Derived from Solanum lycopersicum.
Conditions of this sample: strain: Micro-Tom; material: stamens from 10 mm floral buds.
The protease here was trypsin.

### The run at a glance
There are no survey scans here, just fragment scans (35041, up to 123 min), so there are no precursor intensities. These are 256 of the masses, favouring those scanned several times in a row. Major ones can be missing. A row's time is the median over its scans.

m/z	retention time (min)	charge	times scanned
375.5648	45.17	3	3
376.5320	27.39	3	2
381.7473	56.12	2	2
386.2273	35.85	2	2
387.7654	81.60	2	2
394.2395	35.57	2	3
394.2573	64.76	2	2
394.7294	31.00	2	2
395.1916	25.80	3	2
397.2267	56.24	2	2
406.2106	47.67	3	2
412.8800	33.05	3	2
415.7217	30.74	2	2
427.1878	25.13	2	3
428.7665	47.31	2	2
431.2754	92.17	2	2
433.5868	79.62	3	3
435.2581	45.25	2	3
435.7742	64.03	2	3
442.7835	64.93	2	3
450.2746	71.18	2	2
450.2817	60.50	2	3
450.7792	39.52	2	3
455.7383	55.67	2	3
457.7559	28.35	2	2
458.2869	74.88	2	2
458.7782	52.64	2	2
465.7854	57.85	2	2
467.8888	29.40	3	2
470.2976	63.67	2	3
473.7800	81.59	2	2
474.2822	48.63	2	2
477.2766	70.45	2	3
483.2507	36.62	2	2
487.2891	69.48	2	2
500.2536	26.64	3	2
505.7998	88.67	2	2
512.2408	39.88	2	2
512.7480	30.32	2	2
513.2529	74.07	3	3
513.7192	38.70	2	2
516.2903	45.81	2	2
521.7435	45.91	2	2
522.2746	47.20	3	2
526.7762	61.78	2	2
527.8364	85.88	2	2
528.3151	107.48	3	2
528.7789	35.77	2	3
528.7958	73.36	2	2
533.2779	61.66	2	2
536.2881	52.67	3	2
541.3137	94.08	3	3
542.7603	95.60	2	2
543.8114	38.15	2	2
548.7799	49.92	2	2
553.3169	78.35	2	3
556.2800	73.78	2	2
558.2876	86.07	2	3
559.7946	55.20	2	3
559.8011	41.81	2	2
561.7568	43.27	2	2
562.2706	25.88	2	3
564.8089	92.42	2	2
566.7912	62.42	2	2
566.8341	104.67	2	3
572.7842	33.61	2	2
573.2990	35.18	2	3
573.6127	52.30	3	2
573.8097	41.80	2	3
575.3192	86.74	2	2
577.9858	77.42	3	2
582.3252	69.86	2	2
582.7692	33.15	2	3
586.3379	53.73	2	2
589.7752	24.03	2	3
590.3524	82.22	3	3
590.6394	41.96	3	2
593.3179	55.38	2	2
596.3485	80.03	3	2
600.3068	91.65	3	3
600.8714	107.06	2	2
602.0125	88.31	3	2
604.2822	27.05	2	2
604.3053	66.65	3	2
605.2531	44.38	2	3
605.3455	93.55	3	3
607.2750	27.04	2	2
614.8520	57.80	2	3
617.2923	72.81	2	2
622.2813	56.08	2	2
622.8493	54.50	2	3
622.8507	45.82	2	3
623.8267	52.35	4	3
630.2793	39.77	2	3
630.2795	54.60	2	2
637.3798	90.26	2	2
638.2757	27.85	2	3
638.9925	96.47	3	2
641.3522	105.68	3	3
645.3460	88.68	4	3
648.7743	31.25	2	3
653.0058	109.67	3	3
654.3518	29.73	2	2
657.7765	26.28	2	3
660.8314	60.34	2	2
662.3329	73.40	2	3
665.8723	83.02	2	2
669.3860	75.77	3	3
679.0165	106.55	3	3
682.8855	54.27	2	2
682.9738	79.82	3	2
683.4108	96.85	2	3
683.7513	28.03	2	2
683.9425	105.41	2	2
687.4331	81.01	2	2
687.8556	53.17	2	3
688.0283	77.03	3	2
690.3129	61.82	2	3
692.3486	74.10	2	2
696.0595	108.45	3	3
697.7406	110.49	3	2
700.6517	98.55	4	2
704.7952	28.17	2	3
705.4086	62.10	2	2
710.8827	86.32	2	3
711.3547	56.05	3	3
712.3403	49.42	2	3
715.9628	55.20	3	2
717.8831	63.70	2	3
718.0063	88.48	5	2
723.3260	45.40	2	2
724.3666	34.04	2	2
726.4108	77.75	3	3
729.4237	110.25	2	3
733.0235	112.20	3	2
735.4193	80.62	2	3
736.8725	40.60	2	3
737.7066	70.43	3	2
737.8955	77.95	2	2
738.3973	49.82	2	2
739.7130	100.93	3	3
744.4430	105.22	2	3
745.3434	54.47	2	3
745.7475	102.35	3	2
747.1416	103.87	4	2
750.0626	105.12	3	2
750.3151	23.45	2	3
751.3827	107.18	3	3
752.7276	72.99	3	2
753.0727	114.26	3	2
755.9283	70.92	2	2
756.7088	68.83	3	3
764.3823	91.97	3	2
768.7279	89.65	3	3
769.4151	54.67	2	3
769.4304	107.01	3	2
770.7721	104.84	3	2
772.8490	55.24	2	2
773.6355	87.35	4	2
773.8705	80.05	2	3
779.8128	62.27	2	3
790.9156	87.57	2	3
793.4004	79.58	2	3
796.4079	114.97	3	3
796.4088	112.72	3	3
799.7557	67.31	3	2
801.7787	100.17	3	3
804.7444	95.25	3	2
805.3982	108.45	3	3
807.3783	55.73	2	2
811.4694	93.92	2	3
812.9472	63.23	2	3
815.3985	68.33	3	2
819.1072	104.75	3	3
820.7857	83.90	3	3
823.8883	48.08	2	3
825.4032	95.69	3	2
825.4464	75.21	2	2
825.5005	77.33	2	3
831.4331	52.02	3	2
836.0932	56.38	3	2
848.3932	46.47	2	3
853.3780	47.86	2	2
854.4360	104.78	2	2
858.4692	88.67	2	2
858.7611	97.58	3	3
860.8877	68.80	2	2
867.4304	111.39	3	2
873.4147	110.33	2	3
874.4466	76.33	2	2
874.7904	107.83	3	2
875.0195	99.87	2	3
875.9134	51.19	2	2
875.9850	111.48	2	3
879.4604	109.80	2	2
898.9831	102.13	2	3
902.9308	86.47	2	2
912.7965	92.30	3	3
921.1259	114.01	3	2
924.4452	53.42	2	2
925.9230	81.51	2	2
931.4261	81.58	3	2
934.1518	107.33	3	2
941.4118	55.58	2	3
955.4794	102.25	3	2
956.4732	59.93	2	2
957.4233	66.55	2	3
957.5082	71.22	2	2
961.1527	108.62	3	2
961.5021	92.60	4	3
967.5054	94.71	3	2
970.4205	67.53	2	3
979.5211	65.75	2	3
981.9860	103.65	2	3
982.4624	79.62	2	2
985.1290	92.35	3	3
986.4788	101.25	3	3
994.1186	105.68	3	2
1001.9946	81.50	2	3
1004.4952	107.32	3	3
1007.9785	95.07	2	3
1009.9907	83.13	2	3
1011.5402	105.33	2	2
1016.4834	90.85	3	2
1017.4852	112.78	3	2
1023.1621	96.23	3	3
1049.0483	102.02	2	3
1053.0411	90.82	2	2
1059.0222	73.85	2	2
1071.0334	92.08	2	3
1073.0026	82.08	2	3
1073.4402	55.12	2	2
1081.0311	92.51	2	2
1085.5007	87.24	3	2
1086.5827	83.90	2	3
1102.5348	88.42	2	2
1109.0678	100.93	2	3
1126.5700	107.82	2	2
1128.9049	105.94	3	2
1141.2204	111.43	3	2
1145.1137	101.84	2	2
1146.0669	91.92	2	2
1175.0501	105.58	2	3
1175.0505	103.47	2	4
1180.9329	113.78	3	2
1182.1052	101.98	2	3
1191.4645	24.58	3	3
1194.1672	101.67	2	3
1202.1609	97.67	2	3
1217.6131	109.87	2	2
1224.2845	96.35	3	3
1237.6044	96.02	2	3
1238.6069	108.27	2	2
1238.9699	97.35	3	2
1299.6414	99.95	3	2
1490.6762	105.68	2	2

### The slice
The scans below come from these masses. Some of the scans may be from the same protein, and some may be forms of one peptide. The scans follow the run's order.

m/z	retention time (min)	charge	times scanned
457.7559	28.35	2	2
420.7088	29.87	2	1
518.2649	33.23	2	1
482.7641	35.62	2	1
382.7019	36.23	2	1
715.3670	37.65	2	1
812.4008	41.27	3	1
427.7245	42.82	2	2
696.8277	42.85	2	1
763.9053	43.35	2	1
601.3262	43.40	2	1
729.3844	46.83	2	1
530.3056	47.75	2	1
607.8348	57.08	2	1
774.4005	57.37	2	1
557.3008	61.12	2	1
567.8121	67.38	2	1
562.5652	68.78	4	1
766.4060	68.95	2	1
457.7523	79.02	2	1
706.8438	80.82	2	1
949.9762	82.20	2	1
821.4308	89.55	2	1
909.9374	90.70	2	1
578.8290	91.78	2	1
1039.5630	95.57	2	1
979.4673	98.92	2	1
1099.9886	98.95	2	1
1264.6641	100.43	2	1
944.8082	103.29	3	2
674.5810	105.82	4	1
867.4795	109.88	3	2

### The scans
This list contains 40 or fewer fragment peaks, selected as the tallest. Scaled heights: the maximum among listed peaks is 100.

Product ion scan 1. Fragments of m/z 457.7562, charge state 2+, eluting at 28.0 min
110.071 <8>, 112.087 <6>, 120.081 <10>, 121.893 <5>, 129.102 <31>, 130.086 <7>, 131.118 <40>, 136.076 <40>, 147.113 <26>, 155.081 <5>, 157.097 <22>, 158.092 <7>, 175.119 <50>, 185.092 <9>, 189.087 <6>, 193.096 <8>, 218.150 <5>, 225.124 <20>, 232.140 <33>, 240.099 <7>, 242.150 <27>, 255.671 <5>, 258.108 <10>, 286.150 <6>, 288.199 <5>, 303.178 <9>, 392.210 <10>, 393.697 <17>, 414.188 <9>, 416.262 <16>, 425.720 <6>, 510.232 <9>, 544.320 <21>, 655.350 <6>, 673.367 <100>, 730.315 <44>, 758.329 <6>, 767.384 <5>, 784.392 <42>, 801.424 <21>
Assigned peaks: 175.119 y1, 303.178 y2, 416.262 y3, 544.320 y4, 673.367 y5, 801.424 y6, 242.150 b2, 158.092 y1-NH3, 286.150 y2-NH3, 655.350 y5-H2O, 784.392 y6-NH3, 392.210 y6-H2O 2+, 225.124 b2-NH3, 240.099 int QE-H2O, 258.108 int QE, 112.087 immonium R-NH3
Proposed peptides: {"LQEQLQR": "almost certain"}
Source protein: Rho-GAP domain-containing protein (LOC101245542, A0A3Q7G5A0)

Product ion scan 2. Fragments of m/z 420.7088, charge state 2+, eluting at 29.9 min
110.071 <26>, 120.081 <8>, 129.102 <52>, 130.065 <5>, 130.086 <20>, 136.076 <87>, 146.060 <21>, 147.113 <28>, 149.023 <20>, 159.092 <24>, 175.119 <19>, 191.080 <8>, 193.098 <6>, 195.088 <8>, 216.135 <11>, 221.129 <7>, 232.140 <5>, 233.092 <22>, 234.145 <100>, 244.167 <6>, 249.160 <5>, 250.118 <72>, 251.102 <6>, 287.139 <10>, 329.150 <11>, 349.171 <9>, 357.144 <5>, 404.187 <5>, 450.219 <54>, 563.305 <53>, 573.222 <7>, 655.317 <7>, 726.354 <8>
Assigned peaks: 147.113 y1, 234.145 y2, 349.171 y3, 450.219 y4, 563.305 y5, 129.102 y1-H2O, 130.086 y1-NH3, 216.135 y2-H2O, 250.118 a2, 136.076 immonium Y
Proposed peptides: {"NYLTDSK": "highly likely", "NYITDSK": "less likely"}
Source protein: Methylthioribose-1-phosphate isomerase (A0A3Q7IGT1)

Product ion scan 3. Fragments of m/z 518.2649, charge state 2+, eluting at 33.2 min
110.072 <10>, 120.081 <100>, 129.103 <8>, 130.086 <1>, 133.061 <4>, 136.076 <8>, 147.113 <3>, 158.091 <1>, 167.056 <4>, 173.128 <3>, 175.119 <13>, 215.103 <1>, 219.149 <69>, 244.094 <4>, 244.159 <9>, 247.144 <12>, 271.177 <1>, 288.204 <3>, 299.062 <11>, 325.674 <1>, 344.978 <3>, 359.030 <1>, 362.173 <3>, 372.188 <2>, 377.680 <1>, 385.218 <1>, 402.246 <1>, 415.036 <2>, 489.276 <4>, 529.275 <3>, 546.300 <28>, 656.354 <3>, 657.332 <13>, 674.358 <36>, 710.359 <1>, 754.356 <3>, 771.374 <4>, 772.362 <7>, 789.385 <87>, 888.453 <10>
Assigned peaks: 175.119 y1, 288.204 y2, 402.246 y3, 489.276 y4, 546.300 y5, 674.358 y6, 789.385 y7, 888.453 y8, 247.144 b2, 362.173 b3, 158.091 y1-NH3, 271.177 y2-NH3, 385.218 y3-NH3, 529.275 y5-NH3, 656.354 y6-H2O, 657.332 y6-NH3, 771.374 y7-H2O, 772.362 y7-NH3, 219.149 a2, 215.103 int VD, 244.094 int DQ, 372.188 int GSNL, 120.081 immonium F
Proposed peptides: {"FVDQGSNLR": "almost certain"}
Source protein: Signal peptidase complex subunit 3 (LOC101260768, A0A3Q7EN28)

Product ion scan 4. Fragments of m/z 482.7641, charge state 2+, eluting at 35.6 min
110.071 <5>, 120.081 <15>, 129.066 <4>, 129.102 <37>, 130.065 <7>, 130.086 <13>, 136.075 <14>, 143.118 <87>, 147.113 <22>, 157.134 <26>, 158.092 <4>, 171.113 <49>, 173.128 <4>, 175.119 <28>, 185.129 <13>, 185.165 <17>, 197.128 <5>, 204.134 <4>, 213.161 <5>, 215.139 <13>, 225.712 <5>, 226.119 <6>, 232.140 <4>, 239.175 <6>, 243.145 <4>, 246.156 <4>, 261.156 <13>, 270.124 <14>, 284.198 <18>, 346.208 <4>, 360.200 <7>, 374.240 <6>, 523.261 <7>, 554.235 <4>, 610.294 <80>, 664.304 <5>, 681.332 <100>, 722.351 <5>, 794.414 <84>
Assigned peaks: 175.119 y1, 232.140 y2, 360.200 y3, 523.261 y4, 610.294 y5, 681.332 y6, 794.414 y7, 171.113 b2, 284.198 b3, 158.092 y1-NH3, 664.304 y6-NH3, 143.118 a2, 157.134 int LA-CO, 185.129 int LA, 185.165 int VL-CO, 213.161 int VL, 136.075 immonium Y
Proposed peptides: {"AVLASYQGR": "almost certain"}
Source protein: Mitochondrial import inner membrane translocase subunit TIM50 (LOC101255437, A0A3Q7IBA4)

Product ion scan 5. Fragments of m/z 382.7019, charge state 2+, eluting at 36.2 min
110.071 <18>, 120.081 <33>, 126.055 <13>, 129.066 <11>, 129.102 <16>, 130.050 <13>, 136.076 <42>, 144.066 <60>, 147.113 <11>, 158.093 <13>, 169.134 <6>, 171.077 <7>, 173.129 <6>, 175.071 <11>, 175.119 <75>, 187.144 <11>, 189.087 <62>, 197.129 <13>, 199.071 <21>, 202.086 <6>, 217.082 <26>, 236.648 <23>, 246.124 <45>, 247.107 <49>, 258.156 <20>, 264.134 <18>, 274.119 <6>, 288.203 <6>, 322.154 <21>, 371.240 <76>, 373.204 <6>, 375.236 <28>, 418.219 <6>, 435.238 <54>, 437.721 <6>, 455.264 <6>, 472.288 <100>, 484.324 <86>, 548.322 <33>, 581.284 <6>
Assigned peaks: no assignments
Proposed peptides: unknown

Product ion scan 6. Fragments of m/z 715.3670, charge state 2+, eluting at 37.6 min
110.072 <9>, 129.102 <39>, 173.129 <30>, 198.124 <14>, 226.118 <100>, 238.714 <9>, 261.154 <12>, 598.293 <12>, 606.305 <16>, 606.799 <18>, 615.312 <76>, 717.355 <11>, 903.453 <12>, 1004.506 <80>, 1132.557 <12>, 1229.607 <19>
Assigned peaks: 261.154 y2, 717.355 y6, 903.453 y8, 1004.506 y9, 1132.557 y10, 1229.607 y11, 615.312 y11 2+, 129.102 y1-H2O, 606.305 y11-H2O 2+, 606.799 y11-NH3 2+, 173.129 a2, 198.124 int PQ-CO, 226.118 int PQ
Proposed peptides: {"SLPQTSVQNDVNK": "almost certain"}
Source protein: Rho-GAP domain-containing protein (LOC101245542, A0A3Q7G5A0)

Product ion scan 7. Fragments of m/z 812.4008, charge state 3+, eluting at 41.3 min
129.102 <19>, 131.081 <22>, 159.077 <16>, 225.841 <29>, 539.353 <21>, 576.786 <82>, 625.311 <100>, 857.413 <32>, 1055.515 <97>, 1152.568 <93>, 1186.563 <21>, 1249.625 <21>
Assigned peaks: 857.413 y8, 1055.515 y10, 1152.568 y11, 576.786 y11 2+, 1249.625 y12, 625.311 y12 2+, 159.077 b2, 1186.563 b12, 131.081 a2
Proposed peptides: {"SADASKVEGVNQPPPTPGADDQVR": "about even"}
Source protein: Rho-GAP domain-containing protein (LOC101245542, A0A3Q7G5A0), if the peptide is right

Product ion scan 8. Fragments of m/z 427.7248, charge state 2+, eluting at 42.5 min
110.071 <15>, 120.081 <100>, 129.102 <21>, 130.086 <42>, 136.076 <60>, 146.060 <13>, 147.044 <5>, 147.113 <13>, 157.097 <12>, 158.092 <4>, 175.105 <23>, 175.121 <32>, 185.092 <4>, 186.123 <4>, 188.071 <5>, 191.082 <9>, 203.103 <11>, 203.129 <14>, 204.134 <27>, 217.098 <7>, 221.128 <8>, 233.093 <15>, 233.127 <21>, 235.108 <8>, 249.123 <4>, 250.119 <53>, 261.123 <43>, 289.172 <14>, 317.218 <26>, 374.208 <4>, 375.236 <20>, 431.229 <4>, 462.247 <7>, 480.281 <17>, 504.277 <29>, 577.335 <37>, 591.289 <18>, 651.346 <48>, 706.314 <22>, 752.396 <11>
Assigned peaks: 147.113 y1, 204.134 y2, 317.218 y3, 480.281 y4, 577.335 y5, 289.172 y5 2+, 129.102 y1-H2O, 130.086 y1-NH3, 186.123 y2-H2O, 250.119 a2, 374.208 int PYI, 431.229 int PYIG, 136.076 immonium Y
Proposed peptides: {"NYPYIGK": "highly likely"}
Source protein: Cysteine protease (LOC101257785, A0A3Q7HEI9)

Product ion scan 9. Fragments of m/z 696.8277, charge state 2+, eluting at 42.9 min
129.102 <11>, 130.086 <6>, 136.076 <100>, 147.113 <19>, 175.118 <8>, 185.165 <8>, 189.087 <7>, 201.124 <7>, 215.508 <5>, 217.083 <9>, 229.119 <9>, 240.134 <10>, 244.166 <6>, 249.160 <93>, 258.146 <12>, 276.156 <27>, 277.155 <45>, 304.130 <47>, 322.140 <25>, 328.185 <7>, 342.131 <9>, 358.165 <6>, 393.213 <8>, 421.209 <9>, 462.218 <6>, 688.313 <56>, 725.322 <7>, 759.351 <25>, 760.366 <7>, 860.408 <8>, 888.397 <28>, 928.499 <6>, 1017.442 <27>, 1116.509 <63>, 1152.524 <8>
Assigned peaks: 147.113 y1, 276.156 y2, 462.218 y4, 688.313 y6, 759.351 y7, 888.397 y8, 1017.442 y9, 1116.509 y10, 277.155 b2, 129.102 y1-H2O, 130.086 y1-NH3, 258.146 y2-H2O, 249.160 a2, 201.124 int VE-CO, 229.119 int VE, 342.131 int PED, 136.076 immonium Y
Proposed peptides: {"YIVEEAPEDAEK": "almost certain"}
Source protein: Uncharacterized protein (A0A3Q7F1J3)

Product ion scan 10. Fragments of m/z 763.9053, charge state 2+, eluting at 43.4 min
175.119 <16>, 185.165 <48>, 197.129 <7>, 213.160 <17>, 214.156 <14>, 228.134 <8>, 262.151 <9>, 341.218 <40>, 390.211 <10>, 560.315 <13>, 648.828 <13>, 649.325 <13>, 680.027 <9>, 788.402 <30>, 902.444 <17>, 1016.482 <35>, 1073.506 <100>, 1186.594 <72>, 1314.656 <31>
Assigned peaks: 175.119 y1, 262.151 y2, 390.211 y3, 560.315 y5, 788.402 y7, 902.444 y8, 1016.482 y9, 1073.506 y10, 1186.594 y11, 1314.656 y12, 213.160 b2, 341.218 b3, 648.828 y12-H2O 2+, 185.165 a2, 228.134 int VQ, 649.325 y12-H2O 2+ iso1
Proposed peptides: {"LVQLGNNNNGIQSR": "almost certain"}
Source protein: Uncharacterized protein (A0A3Q7F1J3)

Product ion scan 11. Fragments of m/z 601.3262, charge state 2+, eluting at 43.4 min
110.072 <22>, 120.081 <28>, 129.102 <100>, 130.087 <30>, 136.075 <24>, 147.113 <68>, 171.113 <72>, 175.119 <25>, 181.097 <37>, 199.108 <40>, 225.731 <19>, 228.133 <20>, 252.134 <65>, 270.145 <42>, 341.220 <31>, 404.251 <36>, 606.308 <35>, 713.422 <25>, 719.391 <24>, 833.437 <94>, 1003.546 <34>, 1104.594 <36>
Assigned peaks: 147.113 y1, 404.251 y4, 606.308 y6, 719.391 y7, 833.437 y8, 1003.546 y10, 1104.594 y11, 199.108 b2, 270.145 b3, 129.102 y1-H2O, 130.087 y1-NH3, 181.097 b2-H2O, 252.134 b3-H2O, 171.113 a2, 228.133 int NL
Proposed peptides: {"PTAVNLSDSAVK": "almost certain"}
Source protein: Methylthioribose-1-phosphate isomerase (A0A3Q7IGT1)

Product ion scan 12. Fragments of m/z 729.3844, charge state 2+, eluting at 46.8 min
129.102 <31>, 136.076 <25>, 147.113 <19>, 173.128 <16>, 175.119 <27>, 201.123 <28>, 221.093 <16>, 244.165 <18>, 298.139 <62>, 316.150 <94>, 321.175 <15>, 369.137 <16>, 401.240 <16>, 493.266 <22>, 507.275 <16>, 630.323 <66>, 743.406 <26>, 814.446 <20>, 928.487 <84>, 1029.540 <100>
Assigned peaks: 147.113 y1, 321.175 y3, 493.266 y5, 630.323 y6, 743.406 y7, 814.446 y8, 928.487 y9, 1029.540 y10, 201.123 b2, 316.150 b3, 129.102 y1-H2O, 298.139 b3-H2O, 173.128 a2
Proposed peptides: {"LSDITNAIHATSSK": "almost certain"}
Source protein: Alpha-galactosidase (LOC101245945, A0A3Q7GGD9)

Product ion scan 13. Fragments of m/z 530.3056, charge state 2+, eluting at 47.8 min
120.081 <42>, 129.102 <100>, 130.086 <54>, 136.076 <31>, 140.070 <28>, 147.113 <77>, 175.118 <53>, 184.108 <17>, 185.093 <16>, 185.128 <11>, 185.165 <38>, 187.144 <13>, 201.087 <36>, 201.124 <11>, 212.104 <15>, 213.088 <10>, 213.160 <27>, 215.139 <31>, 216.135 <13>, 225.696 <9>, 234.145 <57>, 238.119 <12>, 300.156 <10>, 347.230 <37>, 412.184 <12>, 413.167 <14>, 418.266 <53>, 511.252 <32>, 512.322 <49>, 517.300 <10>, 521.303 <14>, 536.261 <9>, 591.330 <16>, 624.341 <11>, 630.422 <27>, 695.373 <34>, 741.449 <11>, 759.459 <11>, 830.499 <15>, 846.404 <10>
Assigned peaks: 147.113 y1, 234.145 y2, 347.230 y3, 418.266 y4, 630.422 y6, 759.459 y7, 830.499 y8, 129.102 y1-H2O, 130.086 y1-NH3, 216.135 y2-H2O, 741.449 y7-H2O, 212.104 b2-H2O, 213.088 b2-NH3, 412.184 b4-H2O, 413.167 b4-NH3, 511.252 b5-H2O, 624.341 b6-H2O, 695.373 b7-H2O, 521.303 parent-H2O 2+, 185.128 int IA, 185.165 int VI-CO, 201.087 int AE, 201.124 int LS, 213.160 int VI, 300.156 int AEV
Proposed peptides: {"QTAEVIALSK": "almost certain"}
Source protein: acyl-CoA hydrolase (LOC101252120, A0A3Q7ELT7)

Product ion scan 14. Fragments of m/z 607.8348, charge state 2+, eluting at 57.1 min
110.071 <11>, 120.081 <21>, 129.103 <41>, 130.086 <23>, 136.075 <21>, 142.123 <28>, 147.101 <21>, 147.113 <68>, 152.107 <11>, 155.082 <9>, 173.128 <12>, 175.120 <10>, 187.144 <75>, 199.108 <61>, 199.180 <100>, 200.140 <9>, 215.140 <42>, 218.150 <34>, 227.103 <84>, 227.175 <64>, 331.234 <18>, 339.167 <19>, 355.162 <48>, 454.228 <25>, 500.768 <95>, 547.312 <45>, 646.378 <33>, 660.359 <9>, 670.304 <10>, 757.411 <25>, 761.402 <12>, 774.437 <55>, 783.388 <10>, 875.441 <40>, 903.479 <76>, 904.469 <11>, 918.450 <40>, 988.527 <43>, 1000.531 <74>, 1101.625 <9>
Assigned peaks: 147.113 y1, 218.150 y2, 331.234 y3, 547.312 y5, 646.378 y6, 774.437 y7, 903.479 y8, 1000.531 y9, 500.768 y9 2+, 215.140 b2, 129.103 y1-H2O, 130.086 y1-NH3, 200.140 y2-H2O, 757.411 y7-NH3, 187.144 a2, 199.108 int TP, 227.103 int PE, 355.162 int PEQ, 454.228 int PEQV, 670.304 int PEQVSE
Proposed peptides: {"LTPEQVSELAK": "almost certain"}
Source protein: Inhibitor I9 domain-containing protein (K4D6R3)

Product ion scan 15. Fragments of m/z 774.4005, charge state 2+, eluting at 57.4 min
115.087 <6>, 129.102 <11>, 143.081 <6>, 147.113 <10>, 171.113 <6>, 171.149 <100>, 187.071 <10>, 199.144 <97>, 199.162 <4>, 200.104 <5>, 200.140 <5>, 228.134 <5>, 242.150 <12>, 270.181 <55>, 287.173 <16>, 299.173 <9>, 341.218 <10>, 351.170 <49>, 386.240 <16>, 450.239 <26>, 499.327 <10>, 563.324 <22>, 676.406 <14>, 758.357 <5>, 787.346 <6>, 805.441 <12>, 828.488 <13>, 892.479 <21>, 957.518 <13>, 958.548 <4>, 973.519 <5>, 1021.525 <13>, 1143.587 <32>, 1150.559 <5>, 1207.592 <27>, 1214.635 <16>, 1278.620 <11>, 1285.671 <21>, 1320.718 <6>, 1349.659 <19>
Assigned peaks: 147.113 y1, 351.170 y3, 450.239 y4, 563.324 y5, 676.406 y6, 805.441 y7, 892.479 y8, 1021.525 y9, 1150.559 y10, 1207.592 y11, 1278.620 y12, 1349.659 y13, 199.144 b2, 270.181 b3, 341.218 b4, 129.102 y1-H2O, 287.173 y3-CH4SO, 386.240 y4-CH4SO, 499.327 y5-CH4SO, 828.488 y8-CH4SO, 1143.587 y11-CH4SO, 1285.671 y13-CH4SO, 171.149 a2, 115.087 int AA-CO, 143.081 int AA, 171.113 int VA, 187.071 int GE, 200.104 int AAG, 242.150 int VAA, 299.173 int VAAG
Proposed peptides: {"VVAAGEESELLVGM(+15.99)K": "almost certain"}
Source protein: FAM50A/XAP5 C-terminal domain-containing protein (A0A3Q7ETZ9)

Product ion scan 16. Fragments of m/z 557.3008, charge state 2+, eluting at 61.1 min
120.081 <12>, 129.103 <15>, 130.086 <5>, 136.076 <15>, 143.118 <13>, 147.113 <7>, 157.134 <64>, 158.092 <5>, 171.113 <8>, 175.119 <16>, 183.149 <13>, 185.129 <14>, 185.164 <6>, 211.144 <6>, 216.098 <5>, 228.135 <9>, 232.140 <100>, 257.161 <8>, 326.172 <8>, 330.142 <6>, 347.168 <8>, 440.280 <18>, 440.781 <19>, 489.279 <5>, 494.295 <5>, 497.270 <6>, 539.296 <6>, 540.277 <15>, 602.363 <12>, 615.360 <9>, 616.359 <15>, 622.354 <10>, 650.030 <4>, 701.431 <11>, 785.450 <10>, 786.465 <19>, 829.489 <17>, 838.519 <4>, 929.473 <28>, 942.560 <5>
Assigned peaks: 147.113 y1, 494.295 y4, 622.354 y6, 929.473 y9, 185.129 b2, 129.103 y1-H2O, 130.086 y1-NH3, 157.134 a2, 216.098 int GAS, 120.081 immonium F, 136.076 immonium Y
Proposed peptides: {"AIGSYGASFIK": "highly likely"}
Source protein: Methylthioribose-1-phosphate isomerase (A0A3Q7IGT1)
Another precursor seems to contribute: GGGIQVINSLR (2+), giving 175.119 y1, 489.279 y4, 602.363 y5, 701.431 y6, 829.489 y7

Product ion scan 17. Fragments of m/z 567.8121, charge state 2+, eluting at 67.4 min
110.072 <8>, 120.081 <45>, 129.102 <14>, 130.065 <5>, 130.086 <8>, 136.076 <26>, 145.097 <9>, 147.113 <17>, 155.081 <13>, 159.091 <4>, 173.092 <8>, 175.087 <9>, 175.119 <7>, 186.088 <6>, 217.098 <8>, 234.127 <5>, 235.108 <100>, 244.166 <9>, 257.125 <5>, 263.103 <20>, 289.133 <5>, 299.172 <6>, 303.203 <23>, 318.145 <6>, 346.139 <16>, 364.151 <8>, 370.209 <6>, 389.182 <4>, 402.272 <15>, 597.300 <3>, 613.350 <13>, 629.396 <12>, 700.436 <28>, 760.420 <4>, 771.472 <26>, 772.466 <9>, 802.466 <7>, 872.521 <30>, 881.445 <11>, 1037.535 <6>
Assigned peaks: 147.113 y1, 303.203 y3, 402.272 y4, 629.396 y6, 700.436 y7, 771.472 y8, 872.521 y9, 263.103 b2, 364.151 b3, 129.102 y1-H2O, 130.086 y1-NH3, 346.139 b3-H2O, 235.108 a2, 145.097 int TA-CO, 155.081 int TA-H2O, 173.092 int TA, 186.088 int AN, 257.125 int AAN, 299.172 int ANL, 370.209 int AANL, 120.081 immonium F
Proposed peptides: {"DFTAANLVGVK": "almost certain"}
Source protein: Alpha-galactosidase (LOC101245945, A0A3Q7GGD9)

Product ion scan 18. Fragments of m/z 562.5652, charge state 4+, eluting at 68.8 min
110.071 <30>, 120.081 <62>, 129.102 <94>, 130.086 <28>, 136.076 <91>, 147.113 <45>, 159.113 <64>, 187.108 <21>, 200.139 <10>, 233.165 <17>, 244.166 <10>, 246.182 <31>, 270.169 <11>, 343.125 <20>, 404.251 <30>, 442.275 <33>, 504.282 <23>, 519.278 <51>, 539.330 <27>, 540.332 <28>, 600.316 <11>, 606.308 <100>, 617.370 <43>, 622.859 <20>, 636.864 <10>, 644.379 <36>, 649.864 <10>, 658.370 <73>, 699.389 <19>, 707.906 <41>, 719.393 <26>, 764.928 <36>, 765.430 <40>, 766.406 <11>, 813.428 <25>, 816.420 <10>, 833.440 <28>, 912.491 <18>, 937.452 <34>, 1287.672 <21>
Compared with scan 11, the neutral mass is about 1045.59 Da heavier. Shared peaks include scan 11's y1, y4, y6, y7 and y8.
Assigned peaks: 147.113 y1, 246.182 y2, 159.113 y3 2+, 404.251 y4, 519.278 y5, 606.308 y6, 719.393 y7, 833.440 y8, 766.406 y15 2+, 504.282 b4, 617.370 b5, 622.859 b11 2+, 658.370 b12 2+, 707.906 b13 2+, 764.928 b14 2+, 129.102 y1-H2O, 130.086 y1-NH3, 649.864 b12-NH3 2+, 699.389 b13-NH3 2+, 187.108 int VS, 120.081 immonium F, 765.430 b14 2+ iso1
Proposed peptides: {"KLDFLVSSRPTAVNLSDSAVK": "almost certain"}
Source protein: Methylthioribose-1-phosphate isomerase (A0A3Q7IGT1)

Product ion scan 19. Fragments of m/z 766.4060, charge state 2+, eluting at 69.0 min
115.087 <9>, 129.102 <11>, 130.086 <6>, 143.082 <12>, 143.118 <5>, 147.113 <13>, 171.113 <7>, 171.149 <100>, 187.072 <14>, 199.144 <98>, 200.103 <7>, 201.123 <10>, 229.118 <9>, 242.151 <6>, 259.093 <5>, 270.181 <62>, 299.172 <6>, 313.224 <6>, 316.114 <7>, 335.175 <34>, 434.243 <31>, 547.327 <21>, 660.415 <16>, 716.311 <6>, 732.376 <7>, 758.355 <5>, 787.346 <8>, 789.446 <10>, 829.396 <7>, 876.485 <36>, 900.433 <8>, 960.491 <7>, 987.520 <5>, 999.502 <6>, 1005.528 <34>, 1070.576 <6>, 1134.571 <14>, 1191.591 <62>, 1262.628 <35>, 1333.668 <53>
Compared with scan 15, the neutral mass is about 15.99 Da lighter. Recurring here: scan 15's b2, b3 and y1. Moved by the same mass: that scan's y3 to 335.175, y4 to 434.243, y5 to 547.327, y6 to 660.415, y7 to 789.446.
Assigned peaks: 147.113 y1, 335.175 y3, 434.243 y4, 547.327 y5, 660.415 y6, 789.446 y7, 876.485 y8, 1005.528 y9, 1134.571 y10, 1191.591 y11, 1262.628 y12, 1333.668 y13, 199.144 b2, 270.181 b3, 129.102 y1-H2O, 130.086 y1-NH3, 987.520 y9-H2O, 171.149 a2, 115.087 int AA-CO, 143.082 int AA, 143.118 int VA-CO, 171.113 int VA, 187.072 int GE, 200.103 int AAG, 242.151 int VAA, 259.093 int EE, 299.172 int VAAG, 316.114 int GEE
Proposed peptides: {"VVAAGEESELLVGMK": "almost certain"}
Source protein: FAM50A/XAP5 C-terminal domain-containing protein (A0A3Q7ETZ9)

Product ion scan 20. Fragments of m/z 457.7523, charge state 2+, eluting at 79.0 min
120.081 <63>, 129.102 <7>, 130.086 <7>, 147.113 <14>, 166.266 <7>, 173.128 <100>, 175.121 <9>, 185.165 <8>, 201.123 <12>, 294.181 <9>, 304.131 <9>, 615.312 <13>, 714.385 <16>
Assigned peaks: 147.113 y1, 294.181 y2, 714.385 y5, 201.123 b2, 129.102 y1-H2O, 130.086 y1-NH3, 173.128 a2, 120.081 immonium F
Proposed peptides: {"TVKYEFK": "about even", "SLVSSFFK": "less likely"}

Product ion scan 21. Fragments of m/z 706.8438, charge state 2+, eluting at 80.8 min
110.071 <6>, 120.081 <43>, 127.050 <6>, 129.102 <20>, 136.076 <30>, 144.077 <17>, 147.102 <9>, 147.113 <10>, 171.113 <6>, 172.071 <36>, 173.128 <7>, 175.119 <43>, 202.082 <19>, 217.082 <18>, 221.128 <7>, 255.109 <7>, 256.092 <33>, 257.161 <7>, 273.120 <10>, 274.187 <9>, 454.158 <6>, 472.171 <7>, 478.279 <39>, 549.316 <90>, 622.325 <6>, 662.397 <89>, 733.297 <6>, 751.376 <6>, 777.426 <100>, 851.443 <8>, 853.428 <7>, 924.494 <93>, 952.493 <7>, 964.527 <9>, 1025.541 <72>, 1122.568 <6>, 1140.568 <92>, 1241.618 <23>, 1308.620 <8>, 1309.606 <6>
Assigned peaks: 175.119 y1, 274.187 y2, 478.279 y4, 549.316 y5, 662.397 y6, 777.426 y7, 924.494 y8, 1025.541 y9, 1140.568 y10, 1241.618 y11, 172.071 b2, 273.120 b3, 257.161 y2-NH3, 1122.568 y10-H2O, 255.109 b3-H2O, 256.092 b3-NH3, 472.171 b5-NH3, 144.077 a2, 217.082 int TD, 120.081 immonium F
Proposed peptides: {"NGTDTFDIAGFVR": "almost certain"}
Source protein: Methylthioribose-1-phosphate isomerase (A0A3Q7IGT1)

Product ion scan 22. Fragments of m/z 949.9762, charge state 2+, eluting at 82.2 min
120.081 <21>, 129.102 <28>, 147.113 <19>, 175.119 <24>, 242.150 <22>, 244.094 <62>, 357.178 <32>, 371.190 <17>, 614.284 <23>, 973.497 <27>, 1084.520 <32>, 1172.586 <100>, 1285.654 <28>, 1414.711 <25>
Assigned peaks: 147.113 y1, 973.497 y9, 1172.586 y11, 1285.654 y12, 1414.711 y13, 244.094 b2, 357.178 b3, 614.284 b5, 129.102 y1-H2O, 1084.520 y10-NH3, 242.150 int LQ
Proposed peptides: {"NELQEIAQAEADVNNLK": "highly likely"}
Source protein: Rho-GAP domain-containing protein (LOC101245542, A0A3Q7G5A0)

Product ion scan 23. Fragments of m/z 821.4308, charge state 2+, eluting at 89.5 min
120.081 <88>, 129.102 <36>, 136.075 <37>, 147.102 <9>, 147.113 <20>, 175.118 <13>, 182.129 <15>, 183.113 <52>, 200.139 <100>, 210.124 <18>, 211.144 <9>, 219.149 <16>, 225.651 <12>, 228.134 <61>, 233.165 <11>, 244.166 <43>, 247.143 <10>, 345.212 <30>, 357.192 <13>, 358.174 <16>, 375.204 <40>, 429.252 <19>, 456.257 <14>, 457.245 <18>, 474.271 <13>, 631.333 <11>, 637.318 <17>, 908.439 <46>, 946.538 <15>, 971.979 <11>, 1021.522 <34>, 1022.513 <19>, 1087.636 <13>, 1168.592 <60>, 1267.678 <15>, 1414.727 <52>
Assigned peaks: 147.113 y1, 244.166 y2, 345.212 y3, 637.318 y5, 908.439 y8, 1021.522 y9, 1414.727 y12, 228.134 b2, 375.204 b3, 474.271 b4, 1168.592 b10, 129.102 y1-H2O, 210.124 b2-H2O, 357.192 b3-H2O, 358.174 b3-NH3, 456.257 b4-H2O, 457.245 b4-NH3, 200.139 a2, 219.149 int VF-CO, 247.143 int VF, 120.081 immonium F, 136.075 immonium Y
Proposed peptides: {"QVFVFLAAEYETPK": "almost certain"}
Source protein: Signal peptidase complex subunit 3 (LOC101260768, A0A3Q7EN28)

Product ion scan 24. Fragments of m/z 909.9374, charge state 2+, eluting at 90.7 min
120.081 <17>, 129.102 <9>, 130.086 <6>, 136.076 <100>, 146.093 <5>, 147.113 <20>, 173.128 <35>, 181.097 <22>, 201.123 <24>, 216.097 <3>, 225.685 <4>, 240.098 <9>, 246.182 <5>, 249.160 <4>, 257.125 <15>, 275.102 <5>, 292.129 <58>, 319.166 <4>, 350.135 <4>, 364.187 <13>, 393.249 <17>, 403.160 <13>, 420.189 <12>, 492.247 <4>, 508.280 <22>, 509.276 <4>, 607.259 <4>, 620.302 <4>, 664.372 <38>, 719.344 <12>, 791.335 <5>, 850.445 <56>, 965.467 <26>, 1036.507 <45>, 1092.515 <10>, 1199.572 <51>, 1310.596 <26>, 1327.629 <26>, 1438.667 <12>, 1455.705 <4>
Assigned peaks: 147.113 y1, 246.182 y2, 393.249 y3, 508.280 y4, 664.372 y6, 850.445 y7, 965.467 y8, 1036.507 y9, 1199.572 y10, 1327.629 y11, 1455.705 y12, 201.123 b2, 364.187 b3, 492.247 b4, 620.302 b5, 129.102 y1-H2O, 130.086 y1-NH3, 1310.596 y11-NH3, 1438.667 y12-NH3, 719.344 y12-H2O 2+, 173.128 a2, 257.125 int QQ, 292.129 int YQ, 350.135 int YAD, 420.189 int YQQ, 120.081 immonium F, 136.076 immonium Y
Proposed peptides: {"SLYQQYADWGVDFVK": "almost certain"}
Source protein: Alpha-galactosidase (LOC101245945, A0A3Q7GGD9)

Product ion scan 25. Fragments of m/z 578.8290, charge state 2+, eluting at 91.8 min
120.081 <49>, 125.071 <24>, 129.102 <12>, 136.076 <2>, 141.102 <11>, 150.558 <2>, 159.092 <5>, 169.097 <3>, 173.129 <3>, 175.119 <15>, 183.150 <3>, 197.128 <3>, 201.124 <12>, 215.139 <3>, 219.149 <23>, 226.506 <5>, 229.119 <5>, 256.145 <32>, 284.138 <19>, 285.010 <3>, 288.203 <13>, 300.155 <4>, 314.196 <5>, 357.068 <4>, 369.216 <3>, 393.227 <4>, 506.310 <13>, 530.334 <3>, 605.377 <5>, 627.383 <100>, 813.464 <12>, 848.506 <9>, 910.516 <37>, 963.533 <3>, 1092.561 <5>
Assigned peaks: 175.119 y1, 288.203 y2, 530.334 y4, 627.383 y5, 314.196 y5 2+, 813.464 y6, 910.516 y7, 219.149 a2, 197.128 int VP, 256.145 int PW-CO, 284.138 int PW, 120.081 immonium F, 159.092 immonium W
Proposed peptides: {"FVPWPIEIR": "almost certain"}
Source protein: acyl-CoA hydrolase (LOC101252120, A0A3Q7ELT7)

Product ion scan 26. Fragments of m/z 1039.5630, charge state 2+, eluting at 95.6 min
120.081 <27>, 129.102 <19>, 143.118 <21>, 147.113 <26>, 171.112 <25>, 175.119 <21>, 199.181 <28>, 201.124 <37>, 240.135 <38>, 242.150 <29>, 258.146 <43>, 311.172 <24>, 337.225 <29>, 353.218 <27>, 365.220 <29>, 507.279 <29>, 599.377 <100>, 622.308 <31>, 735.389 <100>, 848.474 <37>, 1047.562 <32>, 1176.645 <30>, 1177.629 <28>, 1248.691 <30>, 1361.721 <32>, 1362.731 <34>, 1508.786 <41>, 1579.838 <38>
Assigned peaks: 147.113 y1, 507.279 y5, 622.308 y6, 735.389 y7, 848.474 y8, 1176.645 y11, 1361.721 y13, 1508.786 y14, 1579.838 y15, 171.112 b2, 258.146 b3, 129.102 y1-H2O, 240.135 b3-H2O, 353.218 b4-H2O, 143.118 a2, 201.124 int LS, 242.150 int LQ, 120.081 immonium F, 1362.731 y13 iso1
Proposed peptides: {"GLSLQAFNANTLILDTTTGK": "almost certain"}
Source protein: Alpha-galactosidase (LOC101245945, A0A3Q7GGD9)

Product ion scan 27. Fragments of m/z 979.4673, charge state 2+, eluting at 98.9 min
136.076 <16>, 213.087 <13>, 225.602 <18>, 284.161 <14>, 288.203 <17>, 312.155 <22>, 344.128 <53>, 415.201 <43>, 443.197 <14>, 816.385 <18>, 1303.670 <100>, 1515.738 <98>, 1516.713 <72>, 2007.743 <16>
Assigned peaks: 288.203 y2, 1303.670 y11, 1515.738 y13, 344.128 b3, 443.197 b4, 415.201 a4, 213.087 int PD, 312.155 int PDV
Proposed peptides: {"MPDVPDPETLLSMEDLR": "highly likely"}
Source protein: acyl-CoA hydrolase (LOC101252120, A0A3Q7ELT7)

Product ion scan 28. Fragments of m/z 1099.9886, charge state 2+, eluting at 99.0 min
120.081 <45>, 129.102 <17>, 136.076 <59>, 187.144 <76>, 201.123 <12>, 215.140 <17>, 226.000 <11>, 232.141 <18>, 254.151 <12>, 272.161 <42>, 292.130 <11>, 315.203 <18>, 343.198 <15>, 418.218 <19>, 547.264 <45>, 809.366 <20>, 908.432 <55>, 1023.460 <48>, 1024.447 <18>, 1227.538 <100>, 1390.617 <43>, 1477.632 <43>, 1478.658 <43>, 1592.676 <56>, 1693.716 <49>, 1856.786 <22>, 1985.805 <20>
Assigned peaks: 232.141 y2, 418.218 y3, 547.264 y4, 908.432 y7, 1023.460 y8, 1227.538 y10, 1477.632 y12, 1592.676 y13, 1693.716 y14, 1856.786 y15, 215.140 b2, 272.161 b3, 343.198 b4, 809.366 b8, 1390.617 b13, 254.151 b3-H2O, 187.144 a2, 315.203 a4, 292.130 int GAY, 120.081 immonium F, 136.076 immonium Y
Proposed peptides: {"TIGAYTDSYGFDVFDEWGR": "almost certain"}
Source protein: Alpha-galactosidase (LOC101245945, A0A3Q7GGD9)

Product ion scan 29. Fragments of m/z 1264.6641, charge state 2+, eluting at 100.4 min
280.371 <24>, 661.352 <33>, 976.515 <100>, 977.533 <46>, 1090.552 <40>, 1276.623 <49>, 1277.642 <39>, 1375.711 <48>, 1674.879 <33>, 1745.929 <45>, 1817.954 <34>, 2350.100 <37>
Assigned peaks: 661.352 y6, 976.515 y9, 1090.552 y10, 1276.623 y11, 1375.711 y12, 1745.929 y16
Proposed peptides: {"GGLGEQVAASGILVWNPAFDVTQAK": "highly likely"}
Source protein: Methylthioribose-1-phosphate isomerase (A0A3Q7IGT1)

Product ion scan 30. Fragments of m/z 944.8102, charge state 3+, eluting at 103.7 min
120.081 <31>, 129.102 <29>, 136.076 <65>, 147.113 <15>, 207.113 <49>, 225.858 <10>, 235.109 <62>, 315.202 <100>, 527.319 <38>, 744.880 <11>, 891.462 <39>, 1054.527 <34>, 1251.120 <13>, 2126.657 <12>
Assigned peaks: 147.113 y1, 315.202 y3, 891.462 y9, 1054.527 y10, 235.109 b2, 129.102 y1-H2O, 207.113 a2, 120.081 immonium F, 136.076 immonium Y
Proposed peptides: {"YAVGDDASALDKFQALLYSSAMTVPAK": "about even"}
Source protein: Mitochondrial import inner membrane translocase subunit TIM50 (LOC101255437, A0A3Q7IBA4), if the peptide is right

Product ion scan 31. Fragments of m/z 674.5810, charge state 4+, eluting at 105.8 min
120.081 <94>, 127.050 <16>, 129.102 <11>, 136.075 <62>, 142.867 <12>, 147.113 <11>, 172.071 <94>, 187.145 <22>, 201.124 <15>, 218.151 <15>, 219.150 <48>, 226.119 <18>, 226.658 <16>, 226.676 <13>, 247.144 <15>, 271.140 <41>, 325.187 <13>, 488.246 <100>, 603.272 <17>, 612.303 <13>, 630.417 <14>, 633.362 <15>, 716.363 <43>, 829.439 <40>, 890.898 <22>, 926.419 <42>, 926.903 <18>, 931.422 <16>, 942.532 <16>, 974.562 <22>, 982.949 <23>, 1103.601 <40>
Assigned peaks: 147.113 y1, 218.151 y2, 612.303 y5, 931.422 y8, 890.898 y15 2+, 926.419 y16 2+, 982.949 y17 2+, 172.071 b2, 271.140 b3, 129.102 y1-H2O, 201.124 y2-NH3, 219.150 int VF-CO, 247.144 int VF, 120.081 immonium F
Proposed peptides: {"GNVVFTLLASFQKDEDGFDHQEAK": "highly likely"}
Source protein: acyl-CoA hydrolase (LOC101252120, A0A3Q7ELT7)
Another precursor seems to contribute: TQFNSVLYQLLLDPSER (3+), giving 488.246 y4, 603.272 y5, 829.439 y7, 942.532 y8

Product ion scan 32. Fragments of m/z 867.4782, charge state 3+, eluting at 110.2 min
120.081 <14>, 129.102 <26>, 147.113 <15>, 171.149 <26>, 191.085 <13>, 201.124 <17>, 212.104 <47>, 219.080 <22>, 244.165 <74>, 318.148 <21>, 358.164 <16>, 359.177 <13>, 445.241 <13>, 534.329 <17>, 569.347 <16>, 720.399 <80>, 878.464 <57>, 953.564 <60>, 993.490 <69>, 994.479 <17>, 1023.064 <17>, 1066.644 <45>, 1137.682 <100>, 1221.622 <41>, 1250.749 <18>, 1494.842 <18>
Assigned peaks: 147.113 y1, 720.399 y6, 878.464 y8, 993.490 y9, 219.080 b2, 318.148 b3, 953.564 b9, 1066.644 b10, 1137.682 b11, 569.347 b11 2+, 1494.842 b14, 129.102 y1-H2O, 191.085 a2, 358.164 int LED, 120.081 immonium F
Proposed peptides: {"SMVIGRPVLLALEDIDGTPSFLEK": "highly likely"}
Source protein: Rho-GAP domain-containing protein (LOC101245542, A0A3Q7G5A0)

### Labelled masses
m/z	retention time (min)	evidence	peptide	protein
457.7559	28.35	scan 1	LQEQLQR	Rho-GAP domain-containing protein (A0A3Q7G5A0)
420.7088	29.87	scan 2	NYLTDSK	Methylthioribose-1-phosphate isomerase (A0A3Q7IGT1)
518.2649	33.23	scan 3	FVDQGSNLR	Signal peptidase complex subunit 3 (A0A3Q7EN28)
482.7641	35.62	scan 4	AVLASYQGR	Mitochondrial import inner membrane translocase subunit TIM50 (A0A3Q7IBA4)
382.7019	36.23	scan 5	unassigned	-
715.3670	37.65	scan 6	SLPQTSVQNDVNK	Rho-GAP domain-containing protein (A0A3Q7G5A0)
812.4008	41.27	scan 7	SADASKVEGVNQPPPTPGADDQVR (uncertain)	Rho-GAP domain-containing protein (A0A3Q7G5A0), if the peptide is right
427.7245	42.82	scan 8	NYPYIGK	Cysteine protease (A0A3Q7HEI9)
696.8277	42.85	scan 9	YIVEEAPEDAEK	Uncharacterized protein (A0A3Q7F1J3)
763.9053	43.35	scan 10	LVQLGNNNNGIQSR	Uncharacterized protein (A0A3Q7F1J3)
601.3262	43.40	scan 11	PTAVNLSDSAVK	Methylthioribose-1-phosphate isomerase (A0A3Q7IGT1)
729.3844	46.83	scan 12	LSDITNAIHATSSK	Alpha-galactosidase (A0A3Q7GGD9)
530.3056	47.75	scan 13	QTAEVIALSK	acyl-CoA hydrolase (A0A3Q7ELT7)
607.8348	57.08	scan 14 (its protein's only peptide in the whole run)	LTPEQVSELAK	Inhibitor I9 domain-containing protein (K4D6R3) (rests on one peptide)
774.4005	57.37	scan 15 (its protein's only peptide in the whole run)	VVAAGEESELLVGM(+15.99)K	FAM50A/XAP5 C-terminal domain-containing protein (A0A3Q7ETZ9) (rests on one peptide)
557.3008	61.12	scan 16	AIGSYGASFIK	Methylthioribose-1-phosphate isomerase (A0A3Q7IGT1)
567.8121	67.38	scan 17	DFTAANLVGVK	Alpha-galactosidase (A0A3Q7GGD9)
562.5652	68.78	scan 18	KLDFLVSSRPTAVNLSDSAVK	Methylthioribose-1-phosphate isomerase (A0A3Q7IGT1)
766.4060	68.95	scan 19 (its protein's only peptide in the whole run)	VVAAGEESELLVGMK	FAM50A/XAP5 C-terminal domain-containing protein (A0A3Q7ETZ9) (rests on one peptide)
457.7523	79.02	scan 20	TVKYEFK (uncertain)	-
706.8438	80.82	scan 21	NGTDTFDIAGFVR	Methylthioribose-1-phosphate isomerase (A0A3Q7IGT1)
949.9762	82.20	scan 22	NELQEIAQAEADVNNLK	Rho-GAP domain-containing protein (A0A3Q7G5A0)
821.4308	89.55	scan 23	QVFVFLAAEYETPK	Signal peptidase complex subunit 3 (A0A3Q7EN28)
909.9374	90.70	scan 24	SLYQQYADWGVDFVK	Alpha-galactosidase (A0A3Q7GGD9)
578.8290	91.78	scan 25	FVPWPIEIR	acyl-CoA hydrolase (A0A3Q7ELT7)
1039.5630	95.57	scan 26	GLSLQAFNANTLILDTTTGK	Alpha-galactosidase (A0A3Q7GGD9)
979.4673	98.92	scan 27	MPDVPDPETLLSMEDLR	acyl-CoA hydrolase (A0A3Q7ELT7)
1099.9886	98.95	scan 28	TIGAYTDSYGFDVFDEWGR	Alpha-galactosidase (A0A3Q7GGD9)
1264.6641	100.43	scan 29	GGLGEQVAASGILVWNPAFDVTQAK	Methylthioribose-1-phosphate isomerase (A0A3Q7IGT1)
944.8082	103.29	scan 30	YAVGDDASALDKFQALLYSSAMTVPAK (uncertain)	Mitochondrial import inner membrane translocase subunit TIM50 (A0A3Q7IBA4), if the peptide is right
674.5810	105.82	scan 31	GNVVFTLLASFQKDEDGFDHQEAK	acyl-CoA hydrolase (A0A3Q7ELT7)
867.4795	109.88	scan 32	SMVIGRPVLLALEDIDGTPSFLEK	Rho-GAP domain-containing protein (A0A3Q7G5A0)

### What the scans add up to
- Scans 1, 6, 22 and 32: 4 peptides of Rho-GAP domain-containing protein (LOC101245542, A0A3Q7G5A0). These scans cover residues 177-200, 481-493, 620-626 and 654-670 of its 863 residues. Scan 7 may belong here too.
- Scans 2, 11, 16, 18, 21 and 29: 6 peptides of Methylthioribose-1-phosphate isomerase (A0A3Q7IGT1). These scans cover residues 91-111, 150-167, 385-409 and 424-436 of its 442 residues.
- Scans 3 and 23: 2 peptides of Signal peptidase complex subunit 3 (LOC101260768, A0A3Q7EN28). These scans cover residues 79-92 and 123-131 of its 167 residues.
- Scans 9 and 10: 2 peptides of Uncharacterized protein (A0A3Q7F1J3). These scans cover residues 63-74 and 454-467 of its 784 residues.
- Scans 12, 17, 24, 26 and 28: 5 peptides of Alpha-galactosidase (LOC101245945, A0A3Q7GGD9). These scans cover residues 84-102, 140-159, 203-217, 292-302 and 583-596 of its 632 residues.
- Scans 13, 25, 27 and 31: 4 peptides of acyl-CoA hydrolase (LOC101252120, A0A3Q7ELT7). These scans cover residues 93-102, 226-266 and 288-296 of its 428 residues.